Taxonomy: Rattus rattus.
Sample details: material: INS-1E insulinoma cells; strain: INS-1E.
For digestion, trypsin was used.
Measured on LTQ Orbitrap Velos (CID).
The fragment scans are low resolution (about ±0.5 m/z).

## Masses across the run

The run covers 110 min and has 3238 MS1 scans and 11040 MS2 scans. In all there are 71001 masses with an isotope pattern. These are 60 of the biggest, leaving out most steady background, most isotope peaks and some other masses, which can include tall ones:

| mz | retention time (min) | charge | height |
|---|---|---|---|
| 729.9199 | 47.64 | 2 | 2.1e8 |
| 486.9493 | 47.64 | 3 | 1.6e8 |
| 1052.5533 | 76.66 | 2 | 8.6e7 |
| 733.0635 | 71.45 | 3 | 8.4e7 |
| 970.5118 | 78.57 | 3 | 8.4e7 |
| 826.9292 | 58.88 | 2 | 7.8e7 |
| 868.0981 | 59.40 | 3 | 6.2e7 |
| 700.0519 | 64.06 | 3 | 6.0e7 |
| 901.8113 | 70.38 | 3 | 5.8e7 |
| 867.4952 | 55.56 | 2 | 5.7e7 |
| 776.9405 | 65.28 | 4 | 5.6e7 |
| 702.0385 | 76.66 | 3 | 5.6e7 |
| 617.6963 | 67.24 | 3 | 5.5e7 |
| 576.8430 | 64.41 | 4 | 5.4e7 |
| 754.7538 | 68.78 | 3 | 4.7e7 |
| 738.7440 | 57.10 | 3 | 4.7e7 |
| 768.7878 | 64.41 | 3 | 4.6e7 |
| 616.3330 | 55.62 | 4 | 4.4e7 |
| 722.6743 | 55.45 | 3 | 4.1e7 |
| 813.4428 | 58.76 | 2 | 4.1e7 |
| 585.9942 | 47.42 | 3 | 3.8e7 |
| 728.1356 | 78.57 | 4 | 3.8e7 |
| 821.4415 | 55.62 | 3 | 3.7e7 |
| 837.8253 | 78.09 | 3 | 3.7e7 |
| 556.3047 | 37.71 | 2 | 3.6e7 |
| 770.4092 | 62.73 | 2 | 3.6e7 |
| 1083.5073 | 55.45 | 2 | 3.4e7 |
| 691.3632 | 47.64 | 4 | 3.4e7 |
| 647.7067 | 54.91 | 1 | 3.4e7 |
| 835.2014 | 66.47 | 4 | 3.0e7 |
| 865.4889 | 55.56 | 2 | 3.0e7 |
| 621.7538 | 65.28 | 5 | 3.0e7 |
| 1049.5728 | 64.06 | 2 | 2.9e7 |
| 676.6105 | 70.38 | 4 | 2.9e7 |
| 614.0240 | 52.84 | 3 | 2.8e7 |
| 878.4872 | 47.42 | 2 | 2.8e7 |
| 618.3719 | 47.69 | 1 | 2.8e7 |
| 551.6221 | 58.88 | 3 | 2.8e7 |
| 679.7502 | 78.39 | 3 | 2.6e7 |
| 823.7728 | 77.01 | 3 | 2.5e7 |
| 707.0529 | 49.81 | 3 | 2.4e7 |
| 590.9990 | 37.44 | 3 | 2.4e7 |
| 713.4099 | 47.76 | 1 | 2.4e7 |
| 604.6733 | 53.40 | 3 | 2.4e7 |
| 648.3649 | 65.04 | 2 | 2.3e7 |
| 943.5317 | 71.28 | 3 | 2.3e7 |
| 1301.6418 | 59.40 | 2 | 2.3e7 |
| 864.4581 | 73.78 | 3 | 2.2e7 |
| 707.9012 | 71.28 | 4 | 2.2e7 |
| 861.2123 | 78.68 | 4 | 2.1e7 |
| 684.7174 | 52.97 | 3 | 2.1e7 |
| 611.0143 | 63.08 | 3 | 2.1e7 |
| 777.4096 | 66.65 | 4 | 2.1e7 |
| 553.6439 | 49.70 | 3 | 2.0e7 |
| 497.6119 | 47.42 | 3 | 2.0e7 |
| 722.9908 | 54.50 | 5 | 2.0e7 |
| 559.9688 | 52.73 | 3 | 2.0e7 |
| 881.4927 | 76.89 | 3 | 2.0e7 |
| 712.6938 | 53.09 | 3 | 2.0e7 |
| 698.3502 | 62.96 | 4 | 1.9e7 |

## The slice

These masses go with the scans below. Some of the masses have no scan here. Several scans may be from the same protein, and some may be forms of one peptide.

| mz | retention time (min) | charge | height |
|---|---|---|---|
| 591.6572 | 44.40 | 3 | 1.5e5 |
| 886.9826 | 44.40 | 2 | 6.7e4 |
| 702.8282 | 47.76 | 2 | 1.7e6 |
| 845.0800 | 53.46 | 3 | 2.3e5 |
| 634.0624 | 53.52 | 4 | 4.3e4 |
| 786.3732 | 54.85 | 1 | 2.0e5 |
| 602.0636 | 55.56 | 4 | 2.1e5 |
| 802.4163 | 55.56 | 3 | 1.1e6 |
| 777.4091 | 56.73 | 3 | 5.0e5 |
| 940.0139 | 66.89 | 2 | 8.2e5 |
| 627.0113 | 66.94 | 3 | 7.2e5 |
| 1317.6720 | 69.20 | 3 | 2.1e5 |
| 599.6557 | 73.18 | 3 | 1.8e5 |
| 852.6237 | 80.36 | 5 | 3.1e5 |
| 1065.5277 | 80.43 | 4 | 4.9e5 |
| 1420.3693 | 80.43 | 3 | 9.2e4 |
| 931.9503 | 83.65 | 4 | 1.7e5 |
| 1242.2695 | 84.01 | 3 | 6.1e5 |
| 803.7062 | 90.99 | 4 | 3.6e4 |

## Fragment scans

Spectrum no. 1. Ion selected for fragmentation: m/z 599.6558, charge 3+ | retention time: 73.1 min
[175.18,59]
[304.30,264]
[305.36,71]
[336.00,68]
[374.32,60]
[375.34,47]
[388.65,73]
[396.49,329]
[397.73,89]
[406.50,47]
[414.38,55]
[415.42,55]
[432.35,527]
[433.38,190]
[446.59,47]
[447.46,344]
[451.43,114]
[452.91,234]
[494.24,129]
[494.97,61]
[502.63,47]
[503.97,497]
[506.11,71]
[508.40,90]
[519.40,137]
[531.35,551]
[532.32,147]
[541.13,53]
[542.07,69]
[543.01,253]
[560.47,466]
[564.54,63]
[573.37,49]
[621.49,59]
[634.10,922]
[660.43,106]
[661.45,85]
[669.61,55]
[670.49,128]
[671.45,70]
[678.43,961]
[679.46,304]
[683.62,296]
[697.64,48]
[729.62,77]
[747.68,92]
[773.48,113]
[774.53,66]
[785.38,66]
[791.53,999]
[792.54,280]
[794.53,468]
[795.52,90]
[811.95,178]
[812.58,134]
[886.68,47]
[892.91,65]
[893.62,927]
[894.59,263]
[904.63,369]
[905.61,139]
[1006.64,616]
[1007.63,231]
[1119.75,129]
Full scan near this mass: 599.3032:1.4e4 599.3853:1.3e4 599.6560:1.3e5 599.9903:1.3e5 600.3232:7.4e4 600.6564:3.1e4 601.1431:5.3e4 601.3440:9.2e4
Peak identities: 791.53: y6, 678.43: y5, 893.62: b5, 634.10: b8(2+), 1006.64: b6, 531.35: y4, 432.35: y3, 503.97: b6(2+), 794.53: b4, 904.63: y7, 447.46: b5(2+), 396.49: y6(2+), 683.62: b9(2+), 792.54: y6 iso1, 304.30: y2, 894.59: b5 iso1, 452.91: y7(2+), 1007.63: b6 iso1, 433.38: y3 iso1, 811.95: b11(2+), 532.32: y4 iso1, 905.61: y7 iso1, 519.40: b2, 1119.75: b7, 773.48: y6-H2O, 660.43: y5-H2O, 747.68: b10(2+), 795.52: b4 iso1, 494.97: b6-H2O(2+), 175.18: y1, 414.38: y3-H2O, 886.68: y7-H2O, 502.63: y8(2+), 406.50: b1
Best hit: (+304.21)-TLC(+57.02)DVILM(+15.99)VQER
Assignment confidence: 99%
Source protein: Kelch-like protein 7 (Klhl7, Q5XHZ6, Rattus norvegicus)

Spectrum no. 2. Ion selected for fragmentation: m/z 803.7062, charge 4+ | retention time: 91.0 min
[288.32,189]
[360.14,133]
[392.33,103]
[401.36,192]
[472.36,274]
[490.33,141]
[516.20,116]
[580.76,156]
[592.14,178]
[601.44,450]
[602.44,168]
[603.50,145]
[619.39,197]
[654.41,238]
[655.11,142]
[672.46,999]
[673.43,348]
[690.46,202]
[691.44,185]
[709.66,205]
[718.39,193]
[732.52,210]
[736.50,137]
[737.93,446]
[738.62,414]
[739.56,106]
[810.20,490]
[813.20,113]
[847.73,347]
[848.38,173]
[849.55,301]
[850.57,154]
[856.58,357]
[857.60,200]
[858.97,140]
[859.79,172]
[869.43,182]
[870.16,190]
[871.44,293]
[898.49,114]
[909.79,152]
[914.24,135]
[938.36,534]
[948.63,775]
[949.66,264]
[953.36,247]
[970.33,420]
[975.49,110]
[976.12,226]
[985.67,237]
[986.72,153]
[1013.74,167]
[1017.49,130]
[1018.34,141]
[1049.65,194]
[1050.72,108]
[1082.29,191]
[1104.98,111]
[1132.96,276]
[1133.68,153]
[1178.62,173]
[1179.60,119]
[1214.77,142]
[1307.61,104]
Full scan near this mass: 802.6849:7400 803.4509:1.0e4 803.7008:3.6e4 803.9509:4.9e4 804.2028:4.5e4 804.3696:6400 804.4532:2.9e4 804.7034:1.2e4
Peak identities: 672.46: y6, 948.63: b7, 601.44: y5, 737.93: y11(2+), 856.58: y8, 673.43: y6 iso1, 849.55: b6, 1132.96: y18(2+), 472.36: y4, 949.66: b7 iso1, 953.36: y15(2+), 654.41: y6-H2O or b10(2+), 985.67: y9, 709.66: y10(2+), 857.60: y8 iso1, 1049.65: b8, 401.36: y3, 1082.29: y17(2+), 288.32: y2, 869.43: b14(2+), 1178.62: b9 or b17(2+), 602.44: y5 iso1, 850.57: b6 iso1, 986.72: y9 iso1, 909.79: y14(2+), 858.97: y13(2+), 736.50: b5, 1017.49: y16(2+), 813.20: b13(2+), 1050.72: b8 iso1, 1307.61: b10, 392.33: b1
Best hit: (+304.21)-SSIGSLVTEESTELGK(+304.21)EAIAEALLR
Assignment confidence: 90%
Source protein: A-kinase anchor protein SPHKAP (Sphkap, P0C6C0, Rattus norvegicus)

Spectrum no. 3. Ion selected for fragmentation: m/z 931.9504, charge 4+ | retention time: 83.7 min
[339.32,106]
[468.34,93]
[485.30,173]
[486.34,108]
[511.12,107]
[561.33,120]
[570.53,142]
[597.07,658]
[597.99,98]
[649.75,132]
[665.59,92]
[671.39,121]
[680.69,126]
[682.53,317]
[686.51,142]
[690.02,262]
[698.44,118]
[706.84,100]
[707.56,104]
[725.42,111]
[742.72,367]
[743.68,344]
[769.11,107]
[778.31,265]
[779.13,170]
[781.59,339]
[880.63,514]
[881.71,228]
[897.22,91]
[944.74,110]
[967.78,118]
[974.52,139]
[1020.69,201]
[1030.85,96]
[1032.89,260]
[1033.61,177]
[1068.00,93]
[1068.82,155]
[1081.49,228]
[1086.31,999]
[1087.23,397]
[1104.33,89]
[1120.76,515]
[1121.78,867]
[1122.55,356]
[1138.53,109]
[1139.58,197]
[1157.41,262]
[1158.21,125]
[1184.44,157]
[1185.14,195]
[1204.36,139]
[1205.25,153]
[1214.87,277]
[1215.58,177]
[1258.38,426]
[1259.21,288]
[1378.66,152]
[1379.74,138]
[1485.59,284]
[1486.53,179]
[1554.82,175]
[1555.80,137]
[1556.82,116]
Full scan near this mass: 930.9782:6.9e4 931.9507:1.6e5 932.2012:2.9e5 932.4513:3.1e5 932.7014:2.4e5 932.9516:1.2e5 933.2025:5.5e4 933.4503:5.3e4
Peak identities: 1086.31: y18(2+), 1121.78: y19(2+), 1120.76: b19(2+), 880.63: b5, 1258.38: y22(2+), 742.72: b12(2+), 781.59: b4, 682.53: b3, 1485.59: y12, 1214.87: y21(2+), 1157.41: y20(2+), 881.71: b5 iso1, 1081.49: y8, 1020.69: b7-H2O, 1486.53: y12 iso1, 1554.82: b13, 485.30: y3, 1555.80: b13 iso1, 671.39: y5, 967.78: b6, 1138.53: y9, 468.34: b1
Best hit: (+304.21)-YTIVVSATASDAAPLQYLAPYSGC(+57.02)SM(+31.99)GEYFR
Assignment confidence: 85%
Source protein: ATP synthase F(1) complex subunit alpha, mitochondrial (Atp5f1a, P15999, Rattus norvegicus)

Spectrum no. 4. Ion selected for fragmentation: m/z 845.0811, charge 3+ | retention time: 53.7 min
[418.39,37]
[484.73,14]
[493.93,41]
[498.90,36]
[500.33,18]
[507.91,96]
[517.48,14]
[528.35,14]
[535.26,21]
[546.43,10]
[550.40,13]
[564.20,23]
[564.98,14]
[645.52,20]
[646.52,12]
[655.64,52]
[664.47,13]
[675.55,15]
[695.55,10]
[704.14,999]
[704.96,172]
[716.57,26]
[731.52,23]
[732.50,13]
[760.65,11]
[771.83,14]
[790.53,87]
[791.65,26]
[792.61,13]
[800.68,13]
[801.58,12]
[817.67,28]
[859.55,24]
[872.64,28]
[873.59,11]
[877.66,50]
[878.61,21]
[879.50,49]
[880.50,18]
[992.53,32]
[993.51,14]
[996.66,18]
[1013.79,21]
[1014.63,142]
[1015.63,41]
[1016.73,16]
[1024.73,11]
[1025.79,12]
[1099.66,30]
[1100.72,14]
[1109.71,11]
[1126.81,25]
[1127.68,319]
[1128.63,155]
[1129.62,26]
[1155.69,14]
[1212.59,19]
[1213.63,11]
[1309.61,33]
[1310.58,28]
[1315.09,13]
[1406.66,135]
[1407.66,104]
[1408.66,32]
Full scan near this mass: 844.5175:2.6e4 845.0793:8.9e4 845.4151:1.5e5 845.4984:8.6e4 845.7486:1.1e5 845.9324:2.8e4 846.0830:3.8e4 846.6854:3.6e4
Peak identities: 704.14: y12(2+), 1127.68: b7, 1128.63: b7 iso1, 1014.63: b6, 1406.66: y12, 1407.66: y12 iso1, 507.91: b6(2+), 790.53: b4, 655.64: y11(2+), 877.66: b5, 879.50: y7, 1015.63: b6 iso1, 418.39: b1, 1309.61: y11, 992.53: y8, 1099.66: a7, 872.64: y15(2+), 1310.58: y11 iso1, 791.65: b4 iso1, 859.55: b5-H2O, 535.26: y4, 878.61: b5 iso1, 1212.59: y10, 880.50: y7 iso1, 993.51: y8 iso1, 1213.63: y10 iso1
Best hit: (+304.21)-LQEDSHIPPGYISQEAC(+57.02)ER
Assignment confidence: 99%
Source protein: TRIO and F-actin binding protein (Triobp, A0ABK0LC42, Rattus norvegicus)

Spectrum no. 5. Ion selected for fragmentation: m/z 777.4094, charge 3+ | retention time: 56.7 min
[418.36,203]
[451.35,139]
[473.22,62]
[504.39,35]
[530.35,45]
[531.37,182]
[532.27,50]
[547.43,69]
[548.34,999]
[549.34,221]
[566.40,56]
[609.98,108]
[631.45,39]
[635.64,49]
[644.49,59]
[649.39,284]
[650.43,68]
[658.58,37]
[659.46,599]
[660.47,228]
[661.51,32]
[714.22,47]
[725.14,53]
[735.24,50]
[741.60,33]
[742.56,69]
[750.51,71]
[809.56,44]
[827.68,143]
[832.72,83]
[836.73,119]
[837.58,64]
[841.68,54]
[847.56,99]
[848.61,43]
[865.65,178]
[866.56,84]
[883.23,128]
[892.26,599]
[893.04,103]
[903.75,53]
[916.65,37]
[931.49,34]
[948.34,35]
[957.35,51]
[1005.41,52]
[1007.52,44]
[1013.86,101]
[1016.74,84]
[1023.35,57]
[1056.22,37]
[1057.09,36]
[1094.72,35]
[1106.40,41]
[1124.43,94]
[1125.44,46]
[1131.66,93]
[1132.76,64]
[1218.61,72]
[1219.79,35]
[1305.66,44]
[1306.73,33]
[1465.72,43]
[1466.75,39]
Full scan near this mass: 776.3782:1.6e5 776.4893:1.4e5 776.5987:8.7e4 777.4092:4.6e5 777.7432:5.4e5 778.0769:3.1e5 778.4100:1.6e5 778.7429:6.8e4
Peak identities: 548.34: y2, 659.46: b3, 892.26: b13(2+), 649.39: y3, 660.47: b3 iso1, 549.34: y2 iso1, 418.36: b1, 531.37: b2, 865.65: y5, 451.35: y1, 883.23: b13-H2O(2+), 836.73: y12(2+), 609.98: b8(2+), 847.56: y5-H2O, 1131.66: b7, 1016.74: b6, 866.56: y5 iso1, 832.72: b12-H2O(2+), 1218.61: b8, 650.43: y3 iso1, 1132.76: b7 iso1, 644.49: b9-H2O(2+), 566.40: b7(2+), 532.27: b2 iso1, 530.35: y2-H2O, 1305.66: b9, 1007.52: y6-H2O, 848.61: y5-H2O iso1, 1465.72: b10, 1466.75: b10 iso1, 1219.79: b8 iso1, 931.49: b14-H2O(2+), 1306.73: b9 iso1
Best hit: (+304.21)-ILQPM(+15.99)LDSSC(+57.02)SETPK(+304.21)
Assignment confidence: 99%
Source protein: Pbx/knotted 1 homeobox (Pknox1, A0A8I6G373, Rattus norvegicus)

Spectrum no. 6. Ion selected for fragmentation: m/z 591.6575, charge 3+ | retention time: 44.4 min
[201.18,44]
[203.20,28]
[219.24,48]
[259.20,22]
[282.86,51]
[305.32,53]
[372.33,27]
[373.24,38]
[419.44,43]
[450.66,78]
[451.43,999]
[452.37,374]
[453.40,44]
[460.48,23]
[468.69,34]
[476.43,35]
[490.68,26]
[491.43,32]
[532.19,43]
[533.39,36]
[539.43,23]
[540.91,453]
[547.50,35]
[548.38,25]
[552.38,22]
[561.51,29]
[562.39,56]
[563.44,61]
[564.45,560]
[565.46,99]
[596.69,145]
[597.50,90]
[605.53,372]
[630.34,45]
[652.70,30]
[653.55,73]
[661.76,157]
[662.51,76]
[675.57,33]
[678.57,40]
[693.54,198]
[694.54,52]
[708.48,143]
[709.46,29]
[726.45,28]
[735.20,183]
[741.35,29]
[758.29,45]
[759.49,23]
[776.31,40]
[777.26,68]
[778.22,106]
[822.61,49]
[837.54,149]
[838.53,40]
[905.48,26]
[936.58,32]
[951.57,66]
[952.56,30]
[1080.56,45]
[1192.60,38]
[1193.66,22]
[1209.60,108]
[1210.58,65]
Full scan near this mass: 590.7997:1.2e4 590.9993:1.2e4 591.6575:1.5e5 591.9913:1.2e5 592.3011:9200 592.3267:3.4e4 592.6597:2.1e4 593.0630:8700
Peak identities: 451.43: y1, 564.45: y2, 540.91: b6(2+), 605.53: b7(2+), 693.54: y3, 661.76: y8(2+) or b8(2+), 837.54: b4, 708.48: b3, 1209.60: b7, 565.46: y2 iso1, 951.57: b5, 1210.58: b7 iso1, 563.44: b2-NH3, 562.39: b2-H2O, 694.54: y3 iso1, 822.61: y4, 1080.56: b6, 419.44: b4(2+), 838.53: b4 iso1, 1192.60: b7-NH3, 476.43: b5(2+), 547.50: y2-NH3, 675.57: y3-H2O, 936.58: y5, 952.56: b5 iso1, 709.46: b3 iso1, 552.38: a2
Best hit: (+304.21)-FQQENEELK(+304.21)
Assignment confidence: 99%
Source protein: Microtubule-associated tumor suppressor 1 homolog (Mtus1, Q6IMY1, Rattus norvegicus)

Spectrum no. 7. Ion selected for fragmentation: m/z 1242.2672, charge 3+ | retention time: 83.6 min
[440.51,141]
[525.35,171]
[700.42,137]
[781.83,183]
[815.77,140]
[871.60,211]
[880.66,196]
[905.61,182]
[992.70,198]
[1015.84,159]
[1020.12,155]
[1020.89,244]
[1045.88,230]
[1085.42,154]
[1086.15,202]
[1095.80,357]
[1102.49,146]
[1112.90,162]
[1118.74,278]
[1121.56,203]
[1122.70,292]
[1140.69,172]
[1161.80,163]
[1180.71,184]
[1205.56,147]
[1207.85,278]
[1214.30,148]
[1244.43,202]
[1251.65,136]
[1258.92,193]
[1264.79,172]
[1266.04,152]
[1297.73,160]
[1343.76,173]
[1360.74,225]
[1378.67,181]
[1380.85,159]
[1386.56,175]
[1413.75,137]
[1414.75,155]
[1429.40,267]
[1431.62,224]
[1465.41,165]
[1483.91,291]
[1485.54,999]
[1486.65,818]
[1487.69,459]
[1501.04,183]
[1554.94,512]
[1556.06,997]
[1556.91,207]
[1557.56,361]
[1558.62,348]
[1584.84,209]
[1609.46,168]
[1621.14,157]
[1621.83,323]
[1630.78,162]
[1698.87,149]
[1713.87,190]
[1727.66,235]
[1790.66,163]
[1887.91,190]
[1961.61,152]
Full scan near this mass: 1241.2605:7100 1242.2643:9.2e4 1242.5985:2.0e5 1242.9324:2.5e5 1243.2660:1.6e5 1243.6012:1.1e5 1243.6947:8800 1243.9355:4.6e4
Peak identities: 1485.54: y12, 1556.06: b27(2+), 1486.65: y12 iso1, 1554.94: b13, 1122.70: y9, 1483.91: b12, 1121.56: y19(2+), 1086.15: y18(2+), 880.66: b5, 1258.92: b21(2+), 905.61: y7, 1297.73: b10, 1621.14: b28(2+), 1085.42: b18(2+), 440.51: a1
Best hit: (+304.21)-YTIVVSATASDAAPLQYLAP(+15.99)YSGC(+57.02)SM(+15.99)GEYFR
Assignment confidence: 35%
Source protein: ATP synthase F(1) complex subunit alpha, mitochondrial (Atp5f1a, P15999, Rattus norvegicus), if the peptide is right

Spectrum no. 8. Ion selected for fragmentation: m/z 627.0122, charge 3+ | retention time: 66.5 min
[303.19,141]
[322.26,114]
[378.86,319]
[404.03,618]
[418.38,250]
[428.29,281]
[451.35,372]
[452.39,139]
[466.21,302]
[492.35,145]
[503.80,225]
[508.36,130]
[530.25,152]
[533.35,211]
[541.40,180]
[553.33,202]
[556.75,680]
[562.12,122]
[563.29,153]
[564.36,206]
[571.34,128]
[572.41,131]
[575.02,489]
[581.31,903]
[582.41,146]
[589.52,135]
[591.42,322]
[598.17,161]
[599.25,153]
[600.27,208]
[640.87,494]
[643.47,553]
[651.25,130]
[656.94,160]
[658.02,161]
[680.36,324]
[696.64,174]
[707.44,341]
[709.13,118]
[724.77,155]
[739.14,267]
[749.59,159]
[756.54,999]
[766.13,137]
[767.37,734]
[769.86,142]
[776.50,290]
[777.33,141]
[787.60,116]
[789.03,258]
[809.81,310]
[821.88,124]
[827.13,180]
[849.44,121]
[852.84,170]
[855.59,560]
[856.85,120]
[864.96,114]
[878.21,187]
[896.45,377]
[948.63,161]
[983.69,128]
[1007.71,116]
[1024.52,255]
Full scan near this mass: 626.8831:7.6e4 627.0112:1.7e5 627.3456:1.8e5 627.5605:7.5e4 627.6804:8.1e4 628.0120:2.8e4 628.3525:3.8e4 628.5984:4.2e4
Peak identities: 756.54: b5, 581.31: y4, 767.37: y6, 556.75: b8(2+), 855.59: b6, 643.47: b4, 640.87: b10-H2O(2+), 896.45: y7, 707.44: b11(2+), 680.36: y5, 591.42: b9-H2O(2+), 466.21: y3, 789.03: b12(2+), 1024.52: y8, 563.29: y4-H2O, 582.41: y4 iso1, 492.35: b7(2+), 303.19: y2, 983.69: b7
Best hit: (+304.21)-GPALLVQESVDYQR
Assignment confidence: 99%
Source protein: A-kinase anchor protein SPHKAP (Sphkap, P0C6C0, Rattus norvegicus)

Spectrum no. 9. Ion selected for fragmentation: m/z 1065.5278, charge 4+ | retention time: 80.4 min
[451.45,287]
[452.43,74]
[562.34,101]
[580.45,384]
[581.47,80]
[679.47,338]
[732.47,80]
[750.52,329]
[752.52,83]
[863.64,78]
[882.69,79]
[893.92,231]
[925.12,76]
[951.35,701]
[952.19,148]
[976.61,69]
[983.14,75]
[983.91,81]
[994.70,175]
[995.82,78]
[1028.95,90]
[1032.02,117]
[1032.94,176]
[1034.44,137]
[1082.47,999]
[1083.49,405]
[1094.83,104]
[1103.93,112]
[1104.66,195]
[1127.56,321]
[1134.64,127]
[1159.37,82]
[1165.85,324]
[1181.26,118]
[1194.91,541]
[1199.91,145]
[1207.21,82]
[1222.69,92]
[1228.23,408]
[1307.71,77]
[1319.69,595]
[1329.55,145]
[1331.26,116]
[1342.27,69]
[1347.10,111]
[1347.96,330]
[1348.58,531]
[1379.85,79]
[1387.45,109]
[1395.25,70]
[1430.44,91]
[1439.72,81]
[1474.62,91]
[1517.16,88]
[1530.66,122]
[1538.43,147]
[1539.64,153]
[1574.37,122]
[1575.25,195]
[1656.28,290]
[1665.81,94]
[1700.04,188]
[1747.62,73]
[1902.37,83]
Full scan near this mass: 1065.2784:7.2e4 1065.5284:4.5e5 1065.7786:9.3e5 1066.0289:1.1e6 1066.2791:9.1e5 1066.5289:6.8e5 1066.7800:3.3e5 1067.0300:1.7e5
Peak identities: 1082.47: b15(2+), 951.35: b13(2+), 580.45: y2, 679.47: y3, 750.52: y4, 451.45: y1, 893.92: b12(2+), 1032.94: b14(2+), 994.70: b6, 1538.43: b22(2+), 562.34: y2-H2O, 1474.62: b21(2+), 581.47: y2 iso1, 732.47: y4-H2O, 995.82: b6 iso1, 863.64: y5, 452.43: y1 iso1, 976.61: b6-H2O
Best hit: (+304.21)-TYLQALPYFDRLDYVSM(+15.99)M(+15.99)C(+57.02)NEQAYSLAVEK(+304.21)
Assignment confidence: 90%
Source protein: NADH dehydrogenase [ubiquinone] iron-sulfur protein 2, mitochondrial (Ndufs2, Q641Y2, Rattus norvegicus)

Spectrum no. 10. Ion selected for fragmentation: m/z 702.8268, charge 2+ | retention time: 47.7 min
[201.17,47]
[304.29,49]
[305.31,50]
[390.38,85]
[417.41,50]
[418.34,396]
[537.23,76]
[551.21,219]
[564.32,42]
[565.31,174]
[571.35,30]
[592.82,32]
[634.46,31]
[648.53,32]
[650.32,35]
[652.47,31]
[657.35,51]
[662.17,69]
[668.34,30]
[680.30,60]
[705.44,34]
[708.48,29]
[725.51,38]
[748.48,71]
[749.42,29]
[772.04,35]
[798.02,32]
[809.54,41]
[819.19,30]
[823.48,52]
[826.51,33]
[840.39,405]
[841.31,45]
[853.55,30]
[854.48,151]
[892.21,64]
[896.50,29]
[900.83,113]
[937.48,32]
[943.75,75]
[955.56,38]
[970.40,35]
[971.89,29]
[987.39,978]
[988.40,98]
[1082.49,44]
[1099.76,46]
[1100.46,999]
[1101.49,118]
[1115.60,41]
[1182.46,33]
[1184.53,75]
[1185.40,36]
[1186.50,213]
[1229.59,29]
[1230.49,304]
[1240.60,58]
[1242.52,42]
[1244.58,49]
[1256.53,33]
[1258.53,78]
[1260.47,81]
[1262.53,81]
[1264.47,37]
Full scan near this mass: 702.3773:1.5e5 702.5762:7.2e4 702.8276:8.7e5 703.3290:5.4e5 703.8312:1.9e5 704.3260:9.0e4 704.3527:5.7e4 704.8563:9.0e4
Peak identities: 987.39: y7, 840.39: y6, 418.34: b1, 1230.49: b7, 551.21: y4, 565.31: b2, 854.48: b4, 988.40: y7 iso1, 390.38: a1, 680.30: y5, 841.31: y6 iso1, 1115.60: b6, 725.51: b3, 955.56: b5, 970.40: y7-NH3, 826.51: a4, 937.48: b5-H2O
Best hit: (+304.21)-LFC(+57.02)ETC(+57.02)DR
Assignment confidence: 99%
Source protein: Tripartite motif-containing 33 (Trim33, A0ABK0M0K4, Rattus norvegicus)

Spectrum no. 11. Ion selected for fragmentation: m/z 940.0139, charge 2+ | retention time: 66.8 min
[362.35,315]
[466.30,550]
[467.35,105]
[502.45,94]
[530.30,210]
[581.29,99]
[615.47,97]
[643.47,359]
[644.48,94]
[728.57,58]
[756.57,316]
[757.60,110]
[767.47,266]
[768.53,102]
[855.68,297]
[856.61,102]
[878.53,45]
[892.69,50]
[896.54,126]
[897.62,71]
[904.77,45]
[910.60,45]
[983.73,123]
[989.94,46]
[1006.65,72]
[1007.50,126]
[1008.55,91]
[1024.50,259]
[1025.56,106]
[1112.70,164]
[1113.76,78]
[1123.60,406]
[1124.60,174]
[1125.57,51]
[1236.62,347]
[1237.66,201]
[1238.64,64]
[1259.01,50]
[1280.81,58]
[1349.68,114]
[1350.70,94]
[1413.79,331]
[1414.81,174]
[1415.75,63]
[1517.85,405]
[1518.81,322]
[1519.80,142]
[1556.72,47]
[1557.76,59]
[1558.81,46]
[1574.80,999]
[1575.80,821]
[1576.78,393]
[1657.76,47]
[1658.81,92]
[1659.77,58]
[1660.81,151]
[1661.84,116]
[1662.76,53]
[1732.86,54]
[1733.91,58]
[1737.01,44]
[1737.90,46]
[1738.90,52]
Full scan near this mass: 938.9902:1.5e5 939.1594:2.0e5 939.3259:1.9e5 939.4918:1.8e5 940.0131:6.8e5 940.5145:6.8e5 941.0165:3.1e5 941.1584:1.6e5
The same neutral mass as scan 8, at another charge and at about the same time. The peaks in common include scan 8's b5, b6, b7, y3, y4, y6, y7 and y8.
Peak identities: 466.30: y3, 1123.60: y9, 1517.85: y13, 643.47: b4, 1236.62: y10, 1413.79: b11, 1518.81: y13 iso1, 756.57: b5, 362.35: b1, 855.68: b6, 767.47: y6, 1024.50: y8, 530.30: b3, 1237.66: y10 iso1, 1124.60: y9 iso1, 1414.81: b11 iso1, 1112.70: b8, 896.54: y7, 1007.50: y8-NH3, 983.73: b7, 1349.68: y11, 757.60: b5 iso1, 1025.56: y8 iso1, 467.35: y3 iso1, 768.53: y6 iso1, 856.61: b6 iso1, 581.29: y4, 615.47: a4, 644.48: b4 iso1, 1350.70: y11 iso1, 502.45: a3, 1008.55: y8-NH3 iso1, 1113.76: b8 iso1, 1006.65: y8-H2O, 897.62: y7 iso1, 1280.81: b10-H2O, 728.57: a5, 878.53: y7-H2O
Best hit: (+304.21)-GPALLVQESVDYQR
Assignment confidence: 99%
Source protein: A-kinase anchor protein SPHKAP (Sphkap, P0C6C0, Rattus norvegicus)

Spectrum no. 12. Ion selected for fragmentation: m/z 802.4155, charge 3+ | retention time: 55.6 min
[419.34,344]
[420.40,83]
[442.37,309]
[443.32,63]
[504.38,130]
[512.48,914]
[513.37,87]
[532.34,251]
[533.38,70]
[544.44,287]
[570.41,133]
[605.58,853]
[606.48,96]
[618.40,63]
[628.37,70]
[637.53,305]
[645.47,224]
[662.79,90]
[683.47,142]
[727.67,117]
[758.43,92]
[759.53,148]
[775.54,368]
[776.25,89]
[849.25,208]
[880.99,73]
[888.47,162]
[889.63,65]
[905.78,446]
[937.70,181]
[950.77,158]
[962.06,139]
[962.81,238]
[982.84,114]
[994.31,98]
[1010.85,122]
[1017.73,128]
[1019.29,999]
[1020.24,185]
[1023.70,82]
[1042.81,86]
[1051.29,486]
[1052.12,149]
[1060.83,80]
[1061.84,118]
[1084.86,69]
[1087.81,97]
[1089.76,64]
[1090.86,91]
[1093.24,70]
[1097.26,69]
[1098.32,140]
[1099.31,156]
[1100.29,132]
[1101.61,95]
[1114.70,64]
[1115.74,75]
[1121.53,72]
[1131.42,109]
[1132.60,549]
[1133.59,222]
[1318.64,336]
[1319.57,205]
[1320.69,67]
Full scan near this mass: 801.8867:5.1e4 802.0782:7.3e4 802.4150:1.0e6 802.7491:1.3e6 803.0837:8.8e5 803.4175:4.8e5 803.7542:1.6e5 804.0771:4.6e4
Peak identities: 1132.60: b7, 419.34: b1, 1318.64: b9, 442.37: y4, 637.53: y11(2+), 544.44: y9(2+), 532.34: b2, 645.47: b3, 1133.59: b7 iso1, 1319.57: b9 iso1, 937.70: y16(2+), 888.47: b5, 759.53: b4 or y13(2+), 683.47: y6, 570.41: y5, 504.38: a2, 1017.73: b6, 982.84: b14(2+), 994.31: y17(2+), 1087.81: b16(2+), 420.40: b1 iso1, 880.99: y15(2+), 533.38: b2 iso1, 889.63: b5 iso1, 1114.70: b7-H2O, 443.32: y4 iso1
Best hit: (+304.21)-NIINEEDADTM(+15.99)RLQPIGR
Assignment confidence: 99%
Source protein: Remodeling and spacing factor 1 (Rsf1, D3ZGQ8, Rattus norvegicus)

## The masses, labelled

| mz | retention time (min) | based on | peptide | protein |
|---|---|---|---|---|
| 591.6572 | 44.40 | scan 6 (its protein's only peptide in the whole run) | (+304.21)-FQQENEELK(+304.21) | Mtus1 (rests on one peptide) |
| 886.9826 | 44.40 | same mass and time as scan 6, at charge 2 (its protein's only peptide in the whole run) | (+304.21)-FQQENEELK(+304.21) | Mtus1 (rests on one peptide) |
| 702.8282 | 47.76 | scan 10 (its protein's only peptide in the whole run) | (+304.21)-LFC(+57.02)ETC(+57.02)DR | Trim33 (rests on one peptide) |
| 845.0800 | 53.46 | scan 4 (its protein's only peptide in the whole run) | (+304.21)-LQEDSHIPPGYISQEAC(+57.02)ER | Triobp (rests on one peptide) |
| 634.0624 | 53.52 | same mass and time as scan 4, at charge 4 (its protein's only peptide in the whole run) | (+304.21)-LQEDSHIPPGYISQEAC(+57.02)ER | Triobp (rests on one peptide) |
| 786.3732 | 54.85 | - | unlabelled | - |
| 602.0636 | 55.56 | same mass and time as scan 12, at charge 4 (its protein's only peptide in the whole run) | (+304.21)-NIINEEDADTM(+15.99)RLQPIGR | Rsf1 (rests on one peptide) |
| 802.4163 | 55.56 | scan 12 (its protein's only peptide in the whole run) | (+304.21)-NIINEEDADTM(+15.99)RLQPIGR | Rsf1 (rests on one peptide) |
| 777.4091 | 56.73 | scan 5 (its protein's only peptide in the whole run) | (+304.21)-ILQPM(+15.99)LDSSC(+57.02)SETPK(+304.21) | Pknox1 (rests on one peptide) |
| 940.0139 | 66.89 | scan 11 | (+304.21)-GPALLVQESVDYQR | Sphkap |
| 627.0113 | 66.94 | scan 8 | (+304.21)-GPALLVQESVDYQR | Sphkap |
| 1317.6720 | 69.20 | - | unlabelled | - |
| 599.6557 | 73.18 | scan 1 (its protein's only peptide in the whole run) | (+304.21)-TLC(+57.02)DVILM(+15.99)VQER | Klhl7 (rests on one peptide) |
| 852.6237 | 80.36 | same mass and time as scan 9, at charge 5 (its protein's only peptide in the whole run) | (+304.21)-TYLQALPYFDRLDYVSM(+15.99)M(+15.99)C(+57.02)NEQAYSLAVEK(+304.21) | Ndufs2 (rests on one peptide) |
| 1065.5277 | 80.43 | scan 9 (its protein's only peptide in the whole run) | (+304.21)-TYLQALPYFDRLDYVSM(+15.99)M(+15.99)C(+57.02)NEQAYSLAVEK(+304.21) | Ndufs2 (rests on one peptide) |
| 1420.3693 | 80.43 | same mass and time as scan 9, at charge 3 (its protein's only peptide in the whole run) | (+304.21)-TYLQALPYFDRLDYVSM(+15.99)M(+15.99)C(+57.02)NEQAYSLAVEK(+304.21) | Ndufs2 (rests on one peptide) |
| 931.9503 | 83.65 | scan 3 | (+304.21)-YTIVVSATASDAAPLQYLAPYSGC(+57.02)SM(+31.99)GEYFR | Atp5f1a |
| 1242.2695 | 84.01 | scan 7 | (+304.21)-YTIVVSATASDAAPLQYLAP(+15.99)YSGC(+57.02)SM(+15.99)GEYFR (only a guess) | Atp5f1a, if the peptide is right |
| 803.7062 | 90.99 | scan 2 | (+304.21)-SSIGSLVTEESTELGK(+304.21)EAIAEALLR | Sphkap |

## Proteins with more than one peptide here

- Scans 2, 8 and 11: 2 peptides of A-kinase anchor protein SPHKAP (Sphkap, P0C6C0, Rattus norvegicus). These scans cover residues 593-617 and 1342-1355 of its 1683 residues.